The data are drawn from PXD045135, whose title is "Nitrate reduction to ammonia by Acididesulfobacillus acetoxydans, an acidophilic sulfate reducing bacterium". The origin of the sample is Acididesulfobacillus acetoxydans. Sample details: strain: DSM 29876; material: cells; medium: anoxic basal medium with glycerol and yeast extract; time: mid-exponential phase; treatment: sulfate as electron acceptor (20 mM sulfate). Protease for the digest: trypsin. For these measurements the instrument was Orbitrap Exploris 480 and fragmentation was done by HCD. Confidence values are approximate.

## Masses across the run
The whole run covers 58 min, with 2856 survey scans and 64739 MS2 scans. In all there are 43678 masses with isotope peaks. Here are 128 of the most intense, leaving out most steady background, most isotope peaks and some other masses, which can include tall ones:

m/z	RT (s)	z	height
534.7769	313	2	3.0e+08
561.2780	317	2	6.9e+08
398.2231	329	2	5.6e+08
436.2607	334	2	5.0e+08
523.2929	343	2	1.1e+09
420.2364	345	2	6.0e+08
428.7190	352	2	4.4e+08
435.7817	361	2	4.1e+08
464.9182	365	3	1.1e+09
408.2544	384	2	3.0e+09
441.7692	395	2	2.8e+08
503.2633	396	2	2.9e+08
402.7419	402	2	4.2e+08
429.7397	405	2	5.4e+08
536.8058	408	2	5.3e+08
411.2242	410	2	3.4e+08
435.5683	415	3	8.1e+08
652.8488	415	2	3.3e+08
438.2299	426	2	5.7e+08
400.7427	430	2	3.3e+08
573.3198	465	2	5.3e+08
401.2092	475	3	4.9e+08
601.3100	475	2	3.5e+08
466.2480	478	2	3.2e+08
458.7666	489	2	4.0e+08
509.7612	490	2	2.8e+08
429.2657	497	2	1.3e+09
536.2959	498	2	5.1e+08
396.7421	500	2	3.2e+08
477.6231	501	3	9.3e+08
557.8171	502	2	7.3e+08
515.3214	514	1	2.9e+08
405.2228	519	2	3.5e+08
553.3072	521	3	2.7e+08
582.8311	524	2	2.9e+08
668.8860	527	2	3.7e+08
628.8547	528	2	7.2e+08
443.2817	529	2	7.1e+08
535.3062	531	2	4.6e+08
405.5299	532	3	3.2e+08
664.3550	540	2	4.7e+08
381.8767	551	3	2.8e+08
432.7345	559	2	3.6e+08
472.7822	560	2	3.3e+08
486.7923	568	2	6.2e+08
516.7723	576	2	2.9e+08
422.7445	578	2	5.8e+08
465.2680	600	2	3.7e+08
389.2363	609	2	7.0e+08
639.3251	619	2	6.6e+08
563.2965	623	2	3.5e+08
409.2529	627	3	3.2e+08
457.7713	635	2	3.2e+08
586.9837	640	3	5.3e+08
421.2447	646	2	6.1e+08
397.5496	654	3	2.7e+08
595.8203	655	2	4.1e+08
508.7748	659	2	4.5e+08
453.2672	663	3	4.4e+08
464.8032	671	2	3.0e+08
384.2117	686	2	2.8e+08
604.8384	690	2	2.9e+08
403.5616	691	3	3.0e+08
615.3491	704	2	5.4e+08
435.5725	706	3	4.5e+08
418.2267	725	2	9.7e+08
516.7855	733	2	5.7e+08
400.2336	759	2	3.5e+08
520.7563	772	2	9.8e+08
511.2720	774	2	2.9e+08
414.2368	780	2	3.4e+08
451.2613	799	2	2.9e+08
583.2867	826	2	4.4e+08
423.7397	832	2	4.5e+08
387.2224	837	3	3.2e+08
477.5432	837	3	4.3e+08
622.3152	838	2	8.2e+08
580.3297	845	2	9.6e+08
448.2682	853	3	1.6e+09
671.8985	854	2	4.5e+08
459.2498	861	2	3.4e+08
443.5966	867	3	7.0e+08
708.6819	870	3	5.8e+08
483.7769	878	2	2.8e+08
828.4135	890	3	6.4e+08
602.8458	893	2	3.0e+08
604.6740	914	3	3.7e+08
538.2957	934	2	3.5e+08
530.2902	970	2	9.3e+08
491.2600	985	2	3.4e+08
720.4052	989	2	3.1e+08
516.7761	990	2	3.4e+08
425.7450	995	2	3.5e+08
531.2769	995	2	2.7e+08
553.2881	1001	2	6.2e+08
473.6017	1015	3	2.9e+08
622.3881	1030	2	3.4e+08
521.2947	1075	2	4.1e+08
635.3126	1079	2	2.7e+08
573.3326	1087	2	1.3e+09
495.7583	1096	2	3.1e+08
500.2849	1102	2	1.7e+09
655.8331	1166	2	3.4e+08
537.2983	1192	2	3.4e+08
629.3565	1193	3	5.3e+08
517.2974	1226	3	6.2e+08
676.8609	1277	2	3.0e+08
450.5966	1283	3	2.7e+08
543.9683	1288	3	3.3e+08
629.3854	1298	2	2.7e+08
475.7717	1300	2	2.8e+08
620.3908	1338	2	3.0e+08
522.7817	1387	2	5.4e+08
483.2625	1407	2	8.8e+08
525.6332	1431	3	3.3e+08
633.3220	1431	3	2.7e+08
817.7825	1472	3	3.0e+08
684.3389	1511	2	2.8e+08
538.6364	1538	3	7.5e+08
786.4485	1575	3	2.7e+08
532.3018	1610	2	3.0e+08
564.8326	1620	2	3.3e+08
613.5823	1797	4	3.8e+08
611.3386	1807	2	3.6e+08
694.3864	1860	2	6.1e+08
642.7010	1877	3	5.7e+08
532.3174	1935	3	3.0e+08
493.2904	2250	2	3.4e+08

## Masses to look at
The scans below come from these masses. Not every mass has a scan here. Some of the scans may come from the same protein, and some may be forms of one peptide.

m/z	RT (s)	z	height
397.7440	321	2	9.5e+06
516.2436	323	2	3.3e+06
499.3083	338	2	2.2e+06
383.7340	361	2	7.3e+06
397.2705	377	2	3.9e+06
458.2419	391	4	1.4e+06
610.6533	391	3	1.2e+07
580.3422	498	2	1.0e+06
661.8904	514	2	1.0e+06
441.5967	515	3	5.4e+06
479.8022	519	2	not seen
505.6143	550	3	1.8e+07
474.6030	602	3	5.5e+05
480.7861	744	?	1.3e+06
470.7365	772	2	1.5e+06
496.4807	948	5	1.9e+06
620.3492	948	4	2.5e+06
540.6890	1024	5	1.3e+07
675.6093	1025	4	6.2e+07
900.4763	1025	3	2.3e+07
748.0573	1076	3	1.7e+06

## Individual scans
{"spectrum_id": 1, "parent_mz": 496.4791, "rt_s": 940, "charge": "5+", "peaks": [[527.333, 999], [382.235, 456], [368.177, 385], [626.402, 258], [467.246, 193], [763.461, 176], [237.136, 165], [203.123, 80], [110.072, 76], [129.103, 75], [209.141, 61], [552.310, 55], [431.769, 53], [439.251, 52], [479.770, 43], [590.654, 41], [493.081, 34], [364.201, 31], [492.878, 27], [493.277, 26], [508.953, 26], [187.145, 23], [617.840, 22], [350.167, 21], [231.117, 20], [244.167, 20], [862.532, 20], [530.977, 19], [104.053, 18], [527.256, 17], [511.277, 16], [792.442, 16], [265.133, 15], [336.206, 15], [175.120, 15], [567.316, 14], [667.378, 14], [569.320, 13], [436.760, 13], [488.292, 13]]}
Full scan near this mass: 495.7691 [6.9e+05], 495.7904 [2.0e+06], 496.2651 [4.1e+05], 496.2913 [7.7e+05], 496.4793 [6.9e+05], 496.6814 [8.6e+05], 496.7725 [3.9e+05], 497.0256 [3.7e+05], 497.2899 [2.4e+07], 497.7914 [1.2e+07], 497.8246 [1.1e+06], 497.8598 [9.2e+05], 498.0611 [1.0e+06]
Likeliest peptide: ESIAKAEPKPAEVRESIAKAEPK [60%]
Source protein: Beta-defensin antibiotic antimicrobial defensin beta signal defensin bd-32 defb-32 (DEACI_2519, A0A8S0W8J0), if the peptide is right
Marked peaks:
- y2, 244.17
- y14³⁺, 508.95
- y1-H2O, 129.10
- precursor-H2O⁵⁺, 492.88
- precursor-NH3⁵⁺, 493.08
- precursor-NH3⁵⁺ M+1, 493.28
Probable co-eluting peptide: MVHVPVVGR (2+, m/z 497.29): y1 175.12, b2 231.12, b3 368.18, b4 467.25, y5 527.33, y6 626.40, y7 763.46, y8 862.53

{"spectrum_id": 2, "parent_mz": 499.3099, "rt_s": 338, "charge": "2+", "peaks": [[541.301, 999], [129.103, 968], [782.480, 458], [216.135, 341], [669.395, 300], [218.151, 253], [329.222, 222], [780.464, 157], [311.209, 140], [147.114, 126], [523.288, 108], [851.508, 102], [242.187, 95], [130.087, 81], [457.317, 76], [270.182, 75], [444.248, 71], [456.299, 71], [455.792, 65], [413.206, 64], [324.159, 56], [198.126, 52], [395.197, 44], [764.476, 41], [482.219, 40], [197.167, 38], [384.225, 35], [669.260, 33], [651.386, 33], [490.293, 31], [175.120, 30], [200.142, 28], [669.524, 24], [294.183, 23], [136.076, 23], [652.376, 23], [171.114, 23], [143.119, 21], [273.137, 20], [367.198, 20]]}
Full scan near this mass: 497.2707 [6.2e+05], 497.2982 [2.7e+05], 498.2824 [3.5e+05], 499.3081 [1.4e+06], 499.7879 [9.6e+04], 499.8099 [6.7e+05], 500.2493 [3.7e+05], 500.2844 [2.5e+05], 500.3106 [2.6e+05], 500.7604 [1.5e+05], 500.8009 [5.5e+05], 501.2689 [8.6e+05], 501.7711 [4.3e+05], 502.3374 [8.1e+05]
Likeliest peptide: SKLKPPEAK [99%]
Source protein: Beta-defensin antibiotic antimicrobial defensin beta signal defensin bd-32 defb-32 (DEACI_2519, A0A8S0W8J0)
Marked peaks:
- y1, 147.11
- y2, 218.15
- y4, 444.25
- y5, 541.30
- y6, 669.40
- y7, 782.48
- y8²⁺, 455.79
- b2, 216.14
- b3, 329.22
- b4, 457.32
- b7, 780.46
- b8, 851.51
- y1-H2O, 129.10
- y1-NH3, 130.09
- y2-H2O, 200.14
- y5-H2O, 523.29
- y6-H2O, 651.39
- y6-NH3, 652.38
- y7-H2O, 764.48
- b2-H2O, 198.13
- b3-H2O, 311.21
- internal KL, 242.19
- internal PPE, 324.16
- internal PPEA, 395.20

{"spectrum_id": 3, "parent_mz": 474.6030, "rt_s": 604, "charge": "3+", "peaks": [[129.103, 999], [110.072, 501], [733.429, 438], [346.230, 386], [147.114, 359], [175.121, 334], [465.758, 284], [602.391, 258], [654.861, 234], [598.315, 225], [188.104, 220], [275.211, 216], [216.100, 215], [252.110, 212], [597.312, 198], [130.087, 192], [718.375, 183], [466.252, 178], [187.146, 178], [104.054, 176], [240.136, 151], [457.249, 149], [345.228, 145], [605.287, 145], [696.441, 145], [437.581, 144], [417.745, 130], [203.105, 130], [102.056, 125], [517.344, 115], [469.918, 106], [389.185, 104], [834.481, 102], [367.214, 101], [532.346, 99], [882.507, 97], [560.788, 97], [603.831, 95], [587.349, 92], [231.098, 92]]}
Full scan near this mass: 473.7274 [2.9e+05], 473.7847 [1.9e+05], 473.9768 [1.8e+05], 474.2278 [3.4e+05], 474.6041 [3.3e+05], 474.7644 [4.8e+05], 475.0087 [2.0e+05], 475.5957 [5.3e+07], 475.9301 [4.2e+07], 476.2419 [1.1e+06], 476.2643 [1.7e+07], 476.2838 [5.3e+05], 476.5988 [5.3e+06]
Likeliest peptide: ILRLAEEGAGHGAK [90%]
Source protein: Carbon-nitrogen hydrolase domain protein (DEACI_0680, A0A8S0WW44)
Marked peaks:
- y1, 147.11
- y7, 597.31
- y12²⁺, 598.32
- y13²⁺, 654.86
- b6, 696.44
- b8, 882.51
- y1-H2O, 129.10
- y1-NH3, 130.09
- internal GHG, 252.11
- imm E, 102.06
- imm H, 110.07

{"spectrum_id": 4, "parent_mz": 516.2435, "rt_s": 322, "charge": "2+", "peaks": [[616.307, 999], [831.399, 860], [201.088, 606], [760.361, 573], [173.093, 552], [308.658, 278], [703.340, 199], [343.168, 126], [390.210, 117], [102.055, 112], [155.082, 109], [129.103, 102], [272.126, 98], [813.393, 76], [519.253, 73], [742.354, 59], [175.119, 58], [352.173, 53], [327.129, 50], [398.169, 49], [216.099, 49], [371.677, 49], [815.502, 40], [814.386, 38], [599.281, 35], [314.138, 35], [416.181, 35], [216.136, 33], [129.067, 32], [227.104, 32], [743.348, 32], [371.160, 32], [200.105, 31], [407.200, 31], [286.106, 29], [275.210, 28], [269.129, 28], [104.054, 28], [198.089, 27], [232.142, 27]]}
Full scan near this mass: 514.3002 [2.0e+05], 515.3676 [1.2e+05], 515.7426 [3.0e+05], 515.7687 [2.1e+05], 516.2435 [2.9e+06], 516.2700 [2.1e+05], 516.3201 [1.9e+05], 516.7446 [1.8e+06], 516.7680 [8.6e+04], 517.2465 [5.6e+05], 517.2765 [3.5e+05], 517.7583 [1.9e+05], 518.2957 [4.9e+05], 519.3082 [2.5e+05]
Likeliest peptide: AEAGSPESAGR [99%]
Source protein: Beta-defensin antibiotic antimicrobial defensin beta signal defensin bd-32 defb-32 (DEACI_2519, A0A8S0W8J0)
Marked peaks:
- y1, 175.12
- y2, 232.14
- y4, 390.21
- y5, 519.25
- y6, 616.31
- y6²⁺, 308.66
- y7, 703.34
- y7²⁺, 352.17
- y8, 760.36
- y9, 831.40
- b2, 201.09
- b3, 272.13
- b5, 416.18
- y6-NH3, 599.28
- y7-H2O²⁺, 343.17
- y8-H2O, 742.35
- y8-H2O²⁺, 371.68
- y9-H2O, 813.39
- y9-H2O²⁺, 407.20
- b5-H2O, 398.17
- a2, 173.09
- internal AG, 129.07
- internal AGS-H2O, 198.09
- internal AGS, 216.10
- internal PE, 227.10
- internal SPE, 314.14
- internal GSPE, 371.16
- imm E, 102.06

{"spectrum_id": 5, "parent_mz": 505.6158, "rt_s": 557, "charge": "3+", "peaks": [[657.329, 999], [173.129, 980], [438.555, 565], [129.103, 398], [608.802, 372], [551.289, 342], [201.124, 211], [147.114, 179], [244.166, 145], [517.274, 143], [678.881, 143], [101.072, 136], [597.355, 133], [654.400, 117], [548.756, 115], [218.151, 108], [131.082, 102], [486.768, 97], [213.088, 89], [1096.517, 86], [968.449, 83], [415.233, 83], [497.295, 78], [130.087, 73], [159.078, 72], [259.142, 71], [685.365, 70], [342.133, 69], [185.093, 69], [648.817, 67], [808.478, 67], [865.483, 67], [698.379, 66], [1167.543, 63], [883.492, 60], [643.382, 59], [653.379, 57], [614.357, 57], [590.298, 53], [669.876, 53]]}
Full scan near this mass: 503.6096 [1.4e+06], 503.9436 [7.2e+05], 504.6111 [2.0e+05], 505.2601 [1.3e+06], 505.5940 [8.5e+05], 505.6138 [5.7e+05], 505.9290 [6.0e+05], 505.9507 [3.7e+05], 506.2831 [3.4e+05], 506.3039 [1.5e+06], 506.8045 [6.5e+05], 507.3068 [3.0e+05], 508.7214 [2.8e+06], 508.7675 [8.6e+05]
Likeliest peptide: SAEVRESIAKAEPK [90%]
Source protein: Beta-defensin antibiotic antimicrobial defensin beta signal defensin bd-32 defb-32 (DEACI_2519, A0A8S0W8J0)
Marked peaks:
- y1, 147.11
- y2, 244.17
- y6, 643.38
- y9²⁺, 486.77
- y11²⁺, 614.36
- y12²⁺, 678.88
- b2, 159.08
- y1-H2O, 129.10
- y1-NH3, 130.09
- y12-H2O²⁺, 669.88
- a2, 131.08

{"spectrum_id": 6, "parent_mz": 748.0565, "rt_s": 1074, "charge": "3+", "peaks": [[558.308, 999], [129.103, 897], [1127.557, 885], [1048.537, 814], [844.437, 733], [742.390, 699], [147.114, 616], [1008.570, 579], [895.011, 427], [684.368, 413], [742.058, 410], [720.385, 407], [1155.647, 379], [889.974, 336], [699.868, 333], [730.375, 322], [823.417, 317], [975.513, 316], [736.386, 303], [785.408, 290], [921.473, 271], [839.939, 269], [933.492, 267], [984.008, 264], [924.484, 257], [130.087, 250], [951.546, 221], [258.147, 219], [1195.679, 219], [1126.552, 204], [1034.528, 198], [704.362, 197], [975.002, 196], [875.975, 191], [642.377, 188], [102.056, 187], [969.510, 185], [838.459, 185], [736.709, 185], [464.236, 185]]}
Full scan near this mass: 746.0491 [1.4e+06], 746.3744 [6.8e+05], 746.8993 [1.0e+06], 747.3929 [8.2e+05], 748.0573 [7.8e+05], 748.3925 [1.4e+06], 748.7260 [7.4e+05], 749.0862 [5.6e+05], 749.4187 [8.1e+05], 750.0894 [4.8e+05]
Likeliest peptide: ASFGREPVPADVGREPLSTEK [90%]
Source protein: Beta-defensin antibiotic antimicrobial defensin beta signal defensin bd-32 defb-32 (DEACI_2519, A0A8S0W8J0)
Marked peaks:
- y1, 147.11
- y4, 464.24
- y10²⁺, 558.31
- y13²⁺, 699.87
- b8, 844.44
- b11, 1127.56
- b14²⁺, 720.39
- b17²⁺, 889.97
- b18²⁺, 933.49
- b19²⁺, 984.01
- b20²⁺, 1048.54
- y1-H2O, 129.10
- y1-NH3, 130.09
- y2-H2O, 258.15
- y7-H2O, 785.41
- b18-H2O²⁺, 924.48
- b19-H2O²⁺, 975.00
- b19-NH3²⁺, 975.51
- precursor-H2O³⁺, 742.06
- precursor-NH3³⁺, 742.39
- imm E, 102.06

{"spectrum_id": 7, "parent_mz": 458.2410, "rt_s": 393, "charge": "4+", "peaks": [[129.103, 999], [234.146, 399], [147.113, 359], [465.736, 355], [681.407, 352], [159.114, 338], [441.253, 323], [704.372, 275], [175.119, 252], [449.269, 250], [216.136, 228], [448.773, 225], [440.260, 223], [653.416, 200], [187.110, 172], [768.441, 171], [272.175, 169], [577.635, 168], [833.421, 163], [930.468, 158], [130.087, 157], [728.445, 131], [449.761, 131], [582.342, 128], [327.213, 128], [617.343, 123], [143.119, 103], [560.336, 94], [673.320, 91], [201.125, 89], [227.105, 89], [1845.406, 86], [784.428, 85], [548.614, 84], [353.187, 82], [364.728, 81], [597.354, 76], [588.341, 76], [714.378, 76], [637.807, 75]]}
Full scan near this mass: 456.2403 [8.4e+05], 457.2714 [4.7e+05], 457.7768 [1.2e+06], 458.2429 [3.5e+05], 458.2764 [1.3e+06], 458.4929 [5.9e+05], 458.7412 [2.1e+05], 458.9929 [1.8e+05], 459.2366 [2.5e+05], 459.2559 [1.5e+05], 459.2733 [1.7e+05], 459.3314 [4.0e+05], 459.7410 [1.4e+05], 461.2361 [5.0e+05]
Likeliest peptide: VSAVKAEAGSPESAGREGK [99%]
Source protein: Beta-defensin antibiotic antimicrobial defensin beta signal defensin bd-32 defb-32 (DEACI_2519, A0A8S0W8J0)
Marked peaks:
- y1, 147.11
- y6, 617.34
- y7, 704.37
- y8, 833.42
- y9, 930.47
- y9²⁺, 465.74
- y13²⁺, 637.81
- y14²⁺, 673.32
- y17³⁺, 548.61
- y18³⁺, 577.64
- b2, 187.11
- y1-H2O, 129.10
- y1-NH3, 130.09
- a2, 159.11

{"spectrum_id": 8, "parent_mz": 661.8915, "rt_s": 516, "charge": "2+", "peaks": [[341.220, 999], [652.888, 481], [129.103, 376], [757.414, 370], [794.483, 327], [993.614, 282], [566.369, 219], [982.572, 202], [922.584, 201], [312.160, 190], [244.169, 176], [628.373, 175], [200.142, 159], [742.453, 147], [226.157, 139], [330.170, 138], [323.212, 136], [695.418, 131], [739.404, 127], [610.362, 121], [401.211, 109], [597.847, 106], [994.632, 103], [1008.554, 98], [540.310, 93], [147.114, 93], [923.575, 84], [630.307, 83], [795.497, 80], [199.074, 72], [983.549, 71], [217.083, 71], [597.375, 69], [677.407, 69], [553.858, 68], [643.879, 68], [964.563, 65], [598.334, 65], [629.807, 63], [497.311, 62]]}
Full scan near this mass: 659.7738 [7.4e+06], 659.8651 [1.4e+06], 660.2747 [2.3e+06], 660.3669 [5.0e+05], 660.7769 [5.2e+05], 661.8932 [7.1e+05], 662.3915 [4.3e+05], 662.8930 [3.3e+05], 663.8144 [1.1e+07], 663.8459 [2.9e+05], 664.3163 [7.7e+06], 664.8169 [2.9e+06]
Likeliest peptide: ESIAKVEPKPPK [99%]
Source protein: Beta-defensin antibiotic antimicrobial defensin beta signal defensin bd-32 defb-32 (DEACI_2519, A0A8S0W8J0)
Marked peaks:
- y1, 147.11
- y2, 244.17
- y3, 341.22
- y5, 566.37
- y6, 695.42
- y7, 794.48
- y8, 922.58
- y9, 993.61
- y9²⁺, 497.31
- y10²⁺, 553.86
- y11²⁺, 597.38
- b2, 217.08
- b3, 330.17
- b4, 401.21
- b6, 628.37
- b7, 757.41
- b9, 982.57
- b10²⁺, 540.31
- y1-H2O, 129.10
- y2-H2O, 226.16
- y3-H2O, 323.21
- y6-H2O, 677.41
- b2-H2O, 199.07
- b3-H2O, 312.16
- b6-H2O, 610.36
- b7-H2O, 739.40
- b9-H2O, 964.56
- precursor-H2O²⁺, 652.89
- internal AK, 200.14

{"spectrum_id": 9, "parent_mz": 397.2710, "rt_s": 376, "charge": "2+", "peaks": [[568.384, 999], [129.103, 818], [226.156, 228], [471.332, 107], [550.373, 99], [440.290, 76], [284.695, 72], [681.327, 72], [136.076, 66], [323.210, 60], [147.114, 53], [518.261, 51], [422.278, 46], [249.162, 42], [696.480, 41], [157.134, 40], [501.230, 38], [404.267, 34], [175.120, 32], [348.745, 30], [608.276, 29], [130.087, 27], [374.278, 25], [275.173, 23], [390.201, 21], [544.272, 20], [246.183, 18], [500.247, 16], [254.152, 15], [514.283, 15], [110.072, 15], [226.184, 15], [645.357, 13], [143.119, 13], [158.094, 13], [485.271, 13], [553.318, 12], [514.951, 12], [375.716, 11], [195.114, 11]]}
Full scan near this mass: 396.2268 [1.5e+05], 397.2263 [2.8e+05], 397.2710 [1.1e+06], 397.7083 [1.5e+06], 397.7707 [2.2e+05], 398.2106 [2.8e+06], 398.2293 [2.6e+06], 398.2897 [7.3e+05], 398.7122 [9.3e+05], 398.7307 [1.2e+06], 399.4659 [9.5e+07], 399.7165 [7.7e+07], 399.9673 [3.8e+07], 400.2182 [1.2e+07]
Likeliest peptide: PKPPKVK [99%]
Source protein: Beta-defensin antibiotic antimicrobial defensin beta signal defensin bd-32 defb-32 (DEACI_2519, A0A8S0W8J0)
Marked peaks:
- y1, 147.11
- y2, 246.18
- y3, 374.28
- y4, 471.33
- y5, 568.38
- y5²⁺, 284.70
- y6, 696.48
- y6²⁺, 348.75
- b2, 226.16
- b3, 323.21
- y1-H2O, 129.10
- y1-NH3, 130.09
- internal PP, 195.11
- internal PPKV, 422.28

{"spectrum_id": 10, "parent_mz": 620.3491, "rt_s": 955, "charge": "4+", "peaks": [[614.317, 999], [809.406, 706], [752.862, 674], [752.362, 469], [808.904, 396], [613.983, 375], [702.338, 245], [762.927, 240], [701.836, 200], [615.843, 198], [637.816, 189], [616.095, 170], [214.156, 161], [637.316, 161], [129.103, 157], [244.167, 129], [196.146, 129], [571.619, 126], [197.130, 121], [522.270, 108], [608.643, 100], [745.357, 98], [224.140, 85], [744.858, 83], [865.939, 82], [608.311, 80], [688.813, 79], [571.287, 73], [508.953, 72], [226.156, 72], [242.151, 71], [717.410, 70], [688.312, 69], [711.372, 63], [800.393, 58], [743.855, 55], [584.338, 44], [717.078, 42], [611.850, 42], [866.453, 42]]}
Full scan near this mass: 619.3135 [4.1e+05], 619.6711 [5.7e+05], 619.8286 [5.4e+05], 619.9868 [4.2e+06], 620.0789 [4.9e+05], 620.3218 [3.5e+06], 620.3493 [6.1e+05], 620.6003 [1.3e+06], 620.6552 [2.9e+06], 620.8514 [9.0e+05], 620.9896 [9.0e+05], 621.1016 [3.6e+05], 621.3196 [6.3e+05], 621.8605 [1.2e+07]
Likeliest peptide: ESIAKAEPKPAEVRESIAKAEPK [60%]
Source protein: Beta-defensin antibiotic antimicrobial defensin beta signal defensin bd-32 defb-32 (DEACI_2519, A0A8S0W8J0), if the peptide is right
Marked peaks:
- y2, 244.17
- y14²⁺, 762.93
- y14³⁺, 508.95
- y20³⁺, 717.08
- y1-H2O, 129.10
- y2-H2O, 226.16
- b7-H2O, 711.37
- b8-NH3, 809.41
- precursor-H2O⁴⁺, 615.84
- precursor-NH3⁴⁺, 616.10
- y20³⁺ M+1, 717.41

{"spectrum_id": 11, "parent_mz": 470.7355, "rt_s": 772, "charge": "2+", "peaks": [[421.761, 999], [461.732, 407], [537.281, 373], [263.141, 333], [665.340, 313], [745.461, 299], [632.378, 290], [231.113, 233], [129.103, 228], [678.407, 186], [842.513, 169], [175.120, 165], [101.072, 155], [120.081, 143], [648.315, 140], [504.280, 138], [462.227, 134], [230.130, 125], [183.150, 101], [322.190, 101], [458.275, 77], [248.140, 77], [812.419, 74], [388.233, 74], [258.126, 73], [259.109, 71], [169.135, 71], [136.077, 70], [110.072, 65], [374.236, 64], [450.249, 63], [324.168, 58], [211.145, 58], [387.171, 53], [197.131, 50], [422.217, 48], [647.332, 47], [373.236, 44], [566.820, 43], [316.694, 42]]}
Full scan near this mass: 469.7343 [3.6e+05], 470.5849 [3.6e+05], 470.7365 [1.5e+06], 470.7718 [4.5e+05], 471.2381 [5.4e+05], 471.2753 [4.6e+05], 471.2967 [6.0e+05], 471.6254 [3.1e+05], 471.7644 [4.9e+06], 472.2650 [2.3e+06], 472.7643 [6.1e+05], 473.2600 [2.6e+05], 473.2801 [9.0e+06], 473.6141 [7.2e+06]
Likeliest peptide: QFQSQFR [99%]
Source protein: DUF2877 domain-containing protein (DEACI_1598, A0A8S0Y2L1)
Marked peaks:
- y1, 175.12
- y2, 322.19
- y3, 450.25
- y4, 537.28
- y5, 665.34
- y5-H2O, 647.33
- y5-NH3, 648.32
- y5-H2O²⁺, 324.17
- b2-H2O, 258.13
- b2-NH3, 259.11
- b3-NH3, 387.17
- a1, 101.07
- a2, 248.14
- precursor-H2O²⁺, 461.73
- precursor-NH3²⁺, 462.23
- imm F, 120.08

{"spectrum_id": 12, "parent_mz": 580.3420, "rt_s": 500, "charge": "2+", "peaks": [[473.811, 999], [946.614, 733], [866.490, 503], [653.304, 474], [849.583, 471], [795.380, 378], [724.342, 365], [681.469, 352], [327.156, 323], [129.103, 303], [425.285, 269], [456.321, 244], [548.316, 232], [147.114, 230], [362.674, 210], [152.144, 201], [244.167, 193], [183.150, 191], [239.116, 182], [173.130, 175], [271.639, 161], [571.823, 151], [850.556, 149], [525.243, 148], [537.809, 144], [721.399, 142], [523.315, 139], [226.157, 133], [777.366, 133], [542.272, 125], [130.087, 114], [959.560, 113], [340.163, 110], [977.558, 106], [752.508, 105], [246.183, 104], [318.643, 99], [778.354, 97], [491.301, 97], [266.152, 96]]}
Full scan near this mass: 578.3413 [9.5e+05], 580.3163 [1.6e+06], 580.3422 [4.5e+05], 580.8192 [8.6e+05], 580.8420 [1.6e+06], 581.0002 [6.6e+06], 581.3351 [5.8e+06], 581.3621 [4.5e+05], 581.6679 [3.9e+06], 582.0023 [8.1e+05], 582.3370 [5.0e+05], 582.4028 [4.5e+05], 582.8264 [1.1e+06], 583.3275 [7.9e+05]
Likeliest peptide: TVEALKQSGVK [70%]
Source protein: Cobalamin (Vitamin B12)-binding domain protein (DEACI_3310, A0A8S0X0K3), if the peptide is right
Marked peaks:
- y1, 147.11
- y2, 246.18
- y9, 959.56
- y1-H2O, 129.10
- y1-NH3, 130.09
- a2, 173.13
- precursor-NH3²⁺, 571.82
Probable co-eluting peptide: THTANQAAPPAPKPIVK (3+, m/z 581.00): b2 239.12, b3 340.16, y4 456.32, b5 525.24, b6 653.30, y6 681.47, b7 724.34, y7 752.51, b8 795.38, y9 946.61

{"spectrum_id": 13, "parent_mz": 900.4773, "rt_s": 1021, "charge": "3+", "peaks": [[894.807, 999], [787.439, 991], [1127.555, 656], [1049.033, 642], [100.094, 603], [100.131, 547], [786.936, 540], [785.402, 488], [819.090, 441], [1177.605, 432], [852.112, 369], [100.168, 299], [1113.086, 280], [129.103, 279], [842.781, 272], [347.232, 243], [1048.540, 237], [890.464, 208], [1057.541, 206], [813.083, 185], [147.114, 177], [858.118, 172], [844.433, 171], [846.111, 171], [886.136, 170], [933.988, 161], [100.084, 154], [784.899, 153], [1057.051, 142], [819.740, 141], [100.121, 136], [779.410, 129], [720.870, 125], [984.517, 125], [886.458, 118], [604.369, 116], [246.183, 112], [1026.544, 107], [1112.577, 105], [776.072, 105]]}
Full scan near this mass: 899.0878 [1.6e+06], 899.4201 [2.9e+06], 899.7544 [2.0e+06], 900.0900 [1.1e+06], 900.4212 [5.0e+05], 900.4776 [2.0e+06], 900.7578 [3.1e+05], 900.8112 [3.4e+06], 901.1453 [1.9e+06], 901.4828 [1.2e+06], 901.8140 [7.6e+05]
Relative to scan 6, this peptide measures about 457.26 Da heavier. Recurring here: scan 6's b8, b11, b20²⁺ and y1. Shifted by that mass, divided by the ion's charge: that scan's y10²⁺ to 786.94 (y14²⁺ here).
Likeliest peptide: ASFGREPVPADVGREPLSTEKETVK [90%]
Source protein: Beta-defensin antibiotic antimicrobial defensin beta signal defensin bd-32 defb-32 (DEACI_2519, A0A8S0W8J0)
Marked peaks:
- y1, 147.11
- y2, 246.18
- y3, 347.23
- y5, 604.37
- y14²⁺, 786.94
- b8, 844.43
- b11, 1127.56
- b15²⁺, 784.90
- b20²⁺, 1048.54
- b21²⁺, 1112.58
- y1-H2O, 129.10
- precursor-NH3³⁺, 894.81
- y14²⁺ M+1, 787.44

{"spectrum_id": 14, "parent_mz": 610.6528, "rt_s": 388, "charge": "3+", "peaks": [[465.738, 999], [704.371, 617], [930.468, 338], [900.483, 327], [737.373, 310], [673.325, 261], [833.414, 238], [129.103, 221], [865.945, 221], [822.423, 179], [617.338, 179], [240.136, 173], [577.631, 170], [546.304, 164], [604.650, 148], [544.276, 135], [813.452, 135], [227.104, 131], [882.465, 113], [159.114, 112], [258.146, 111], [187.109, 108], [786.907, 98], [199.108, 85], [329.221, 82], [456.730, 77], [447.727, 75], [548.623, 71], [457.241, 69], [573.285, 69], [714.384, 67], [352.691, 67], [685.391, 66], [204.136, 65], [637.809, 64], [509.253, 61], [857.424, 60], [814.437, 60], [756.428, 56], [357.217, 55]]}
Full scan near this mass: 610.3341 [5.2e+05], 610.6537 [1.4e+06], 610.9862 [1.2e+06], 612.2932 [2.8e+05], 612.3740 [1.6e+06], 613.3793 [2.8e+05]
Same neutral mass as scan 7, at another charge and at about the same time. Recurring here: that scan's y7, y8, y9, y9²⁺, y13²⁺, y14²⁺, y17³⁺ and y18³⁺.
Likeliest peptide: VSAVKAEAGSPESAGREGK [99%]
Source protein: Beta-defensin antibiotic antimicrobial defensin beta signal defensin bd-32 defb-32 (DEACI_2519, A0A8S0W8J0)
Marked peaks:
- y2, 204.14
- y5, 546.30
- y6, 617.34
- y7, 704.37
- y7²⁺, 352.69
- y8, 833.41
- y9, 930.47
- y9²⁺, 465.74
- y10²⁺, 509.25
- y12²⁺, 573.29
- y13²⁺, 637.81
- y14²⁺, 673.33
- y15²⁺, 737.37
- y16²⁺, 786.91
- y17²⁺, 822.42
- y17³⁺, 548.62
- y18²⁺, 865.95
- y18³⁺, 577.63
- b2, 187.11
- b3, 258.15
- b4, 357.22
- b7, 685.39
- b8, 756.43
- b9, 813.45
- b10, 900.48
- y1-H2O, 129.10
- y9-H2O²⁺, 456.73
- y18-NH3²⁺, 857.42
- b3-H2O, 240.14
- b10-H2O, 882.47
- a2, 159.11
- a4, 329.22
- precursor-H2O³⁺, 604.65
- internal PE-CO, 199.11
- internal PE, 227.10

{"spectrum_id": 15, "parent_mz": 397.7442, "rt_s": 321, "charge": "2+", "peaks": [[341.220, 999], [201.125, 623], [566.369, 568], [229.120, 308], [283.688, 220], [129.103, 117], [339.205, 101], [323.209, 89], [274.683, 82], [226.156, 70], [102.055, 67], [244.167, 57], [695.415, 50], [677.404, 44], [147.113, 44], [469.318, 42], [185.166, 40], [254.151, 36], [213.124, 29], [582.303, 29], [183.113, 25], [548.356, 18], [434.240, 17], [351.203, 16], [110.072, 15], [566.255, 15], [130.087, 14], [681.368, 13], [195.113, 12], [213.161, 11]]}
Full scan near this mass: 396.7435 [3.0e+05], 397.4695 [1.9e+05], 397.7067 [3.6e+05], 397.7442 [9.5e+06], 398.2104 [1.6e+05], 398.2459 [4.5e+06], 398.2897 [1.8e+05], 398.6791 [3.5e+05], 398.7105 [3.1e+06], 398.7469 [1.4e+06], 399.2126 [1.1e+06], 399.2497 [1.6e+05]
Compared with scan 8, the neutral mass is about 528.29 Da lighter. Recurring here: that scan's y1, y2, y3, y5 and y6. Moved by the same mass: scan 8's b7 to 229.12 (b2 here).
Likeliest peptide: VEPKPPK [99%]
Source protein: Beta-defensin antibiotic antimicrobial defensin beta signal defensin bd-32 defb-32 (DEACI_2519, A0A8S0W8J0)
Marked peaks:
- y1, 147.11
- y2, 244.17
- y3, 341.22
- y4, 469.32
- y5, 566.37
- y5²⁺, 283.69
- y6, 695.42
- b2, 229.12
- y1-H2O, 129.10
- y1-NH3, 130.09
- y2-H2O, 226.16
- y3-H2O, 323.21
- y6-H2O, 677.40
- y6-H2O²⁺, 339.21
- a2, 201.13
- internal PP, 195.11
- imm E, 102.06

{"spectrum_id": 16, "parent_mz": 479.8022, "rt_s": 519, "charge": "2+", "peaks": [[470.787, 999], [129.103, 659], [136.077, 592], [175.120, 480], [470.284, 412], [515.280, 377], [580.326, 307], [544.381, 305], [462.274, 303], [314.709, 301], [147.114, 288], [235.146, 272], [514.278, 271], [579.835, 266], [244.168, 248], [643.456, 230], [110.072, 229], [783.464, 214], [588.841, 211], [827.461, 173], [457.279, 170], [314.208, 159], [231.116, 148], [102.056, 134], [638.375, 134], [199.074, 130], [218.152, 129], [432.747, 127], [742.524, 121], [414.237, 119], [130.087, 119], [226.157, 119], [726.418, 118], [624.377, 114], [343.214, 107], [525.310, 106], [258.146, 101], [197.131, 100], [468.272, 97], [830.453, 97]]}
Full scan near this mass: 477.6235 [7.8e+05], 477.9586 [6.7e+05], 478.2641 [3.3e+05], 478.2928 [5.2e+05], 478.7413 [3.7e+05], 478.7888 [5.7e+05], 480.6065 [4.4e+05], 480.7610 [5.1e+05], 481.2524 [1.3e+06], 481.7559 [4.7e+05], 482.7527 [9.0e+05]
Likeliest peptide: ESVVKVVAK [99%]
Source protein: Beta-defensin antibiotic antimicrobial defensin beta signal defensin bd-32 defb-32 (DEACI_2519, A0A8S0W8J0)
Marked peaks:
- y1, 147.11
- y2, 218.15
- y5, 544.38
- y6, 643.46
- y7, 742.52
- y1-H2O, 129.10
- y1-NH3, 130.09
- b2-H2O, 199.07
- b5-H2O, 525.31
- b6-H2O, 624.38
- a1, 102.06

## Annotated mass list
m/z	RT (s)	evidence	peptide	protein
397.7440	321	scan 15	VEPKPPK	Beta-defensin antibiotic antimicrobial defensin beta signal defensin bd-32 defb-32 (A0A8S0W8J0)
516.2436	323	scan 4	AEAGSPESAGR	Beta-defensin antibiotic antimicrobial defensin beta signal defensin bd-32 defb-32 (A0A8S0W8J0)
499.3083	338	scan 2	SKLKPPEAK	Beta-defensin antibiotic antimicrobial defensin beta signal defensin bd-32 defb-32 (A0A8S0W8J0)
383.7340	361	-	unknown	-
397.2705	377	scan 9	PKPPKVK	Beta-defensin antibiotic antimicrobial defensin beta signal defensin bd-32 defb-32 (A0A8S0W8J0)
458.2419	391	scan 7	VSAVKAEAGSPESAGREGK	Beta-defensin antibiotic antimicrobial defensin beta signal defensin bd-32 defb-32 (A0A8S0W8J0)
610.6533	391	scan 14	VSAVKAEAGSPESAGREGK	Beta-defensin antibiotic antimicrobial defensin beta signal defensin bd-32 defb-32 (A0A8S0W8J0)
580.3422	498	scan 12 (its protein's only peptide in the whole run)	TVEALKQSGVK (uncertain)	Cobalamin (Vitamin B12)-binding domain protein (A0A8S0X0K3), if the peptide is right (rests on one peptide)
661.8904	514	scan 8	ESIAKVEPKPPK	Beta-defensin antibiotic antimicrobial defensin beta signal defensin bd-32 defb-32 (A0A8S0W8J0)
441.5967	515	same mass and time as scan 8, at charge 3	ESIAKVEPKPPK	Beta-defensin antibiotic antimicrobial defensin beta signal defensin bd-32 defb-32 (A0A8S0W8J0)
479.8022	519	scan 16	ESVVKVVAK	Beta-defensin antibiotic antimicrobial defensin beta signal defensin bd-32 defb-32 (A0A8S0W8J0)
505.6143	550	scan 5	SAEVRESIAKAEPK	Beta-defensin antibiotic antimicrobial defensin beta signal defensin bd-32 defb-32 (A0A8S0W8J0)
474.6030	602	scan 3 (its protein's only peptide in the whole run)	ILRLAEEGAGHGAK	Carbon-nitrogen hydrolase domain protein (A0A8S0WW44) (rests on one peptide)
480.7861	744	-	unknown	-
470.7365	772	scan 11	QFQSQFR	DUF2877 domain-containing protein (A0A8S0Y2L1)
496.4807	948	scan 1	ESIAKAEPKPAEVRESIAKAEPK (uncertain)	Beta-defensin antibiotic antimicrobial defensin beta signal defensin bd-32 defb-32 (A0A8S0W8J0), if the peptide is right
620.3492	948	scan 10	ESIAKAEPKPAEVRESIAKAEPK (uncertain)	Beta-defensin antibiotic antimicrobial defensin beta signal defensin bd-32 defb-32 (A0A8S0W8J0), if the peptide is right
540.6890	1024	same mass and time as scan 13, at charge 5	ASFGREPVPADVGREPLSTEKETVK	Beta-defensin antibiotic antimicrobial defensin beta signal defensin bd-32 defb-32 (A0A8S0W8J0)
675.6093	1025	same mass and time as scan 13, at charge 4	ASFGREPVPADVGREPLSTEKETVK	Beta-defensin antibiotic antimicrobial defensin beta signal defensin bd-32 defb-32 (A0A8S0W8J0)
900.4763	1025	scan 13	ASFGREPVPADVGREPLSTEKETVK	Beta-defensin antibiotic antimicrobial defensin beta signal defensin bd-32 defb-32 (A0A8S0W8J0)
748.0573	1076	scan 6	ASFGREPVPADVGREPLSTEK	Beta-defensin antibiotic antimicrobial defensin beta signal defensin bd-32 defb-32 (A0A8S0W8J0)

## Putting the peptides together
- Scans 2, 4, 5, 6, 7, 8, 9, 13, 14, 15 and 16: 10 peptides of Beta-defensin antibiotic antimicrobial defensin beta signal defensin bd-32 defb-32 (DEACI_2519, A0A8S0W8J0). These scans cover residues 418-431, 437-459, 470-497 and 500-524 of its 630 residues. Scans 1 and 10 may belong here too.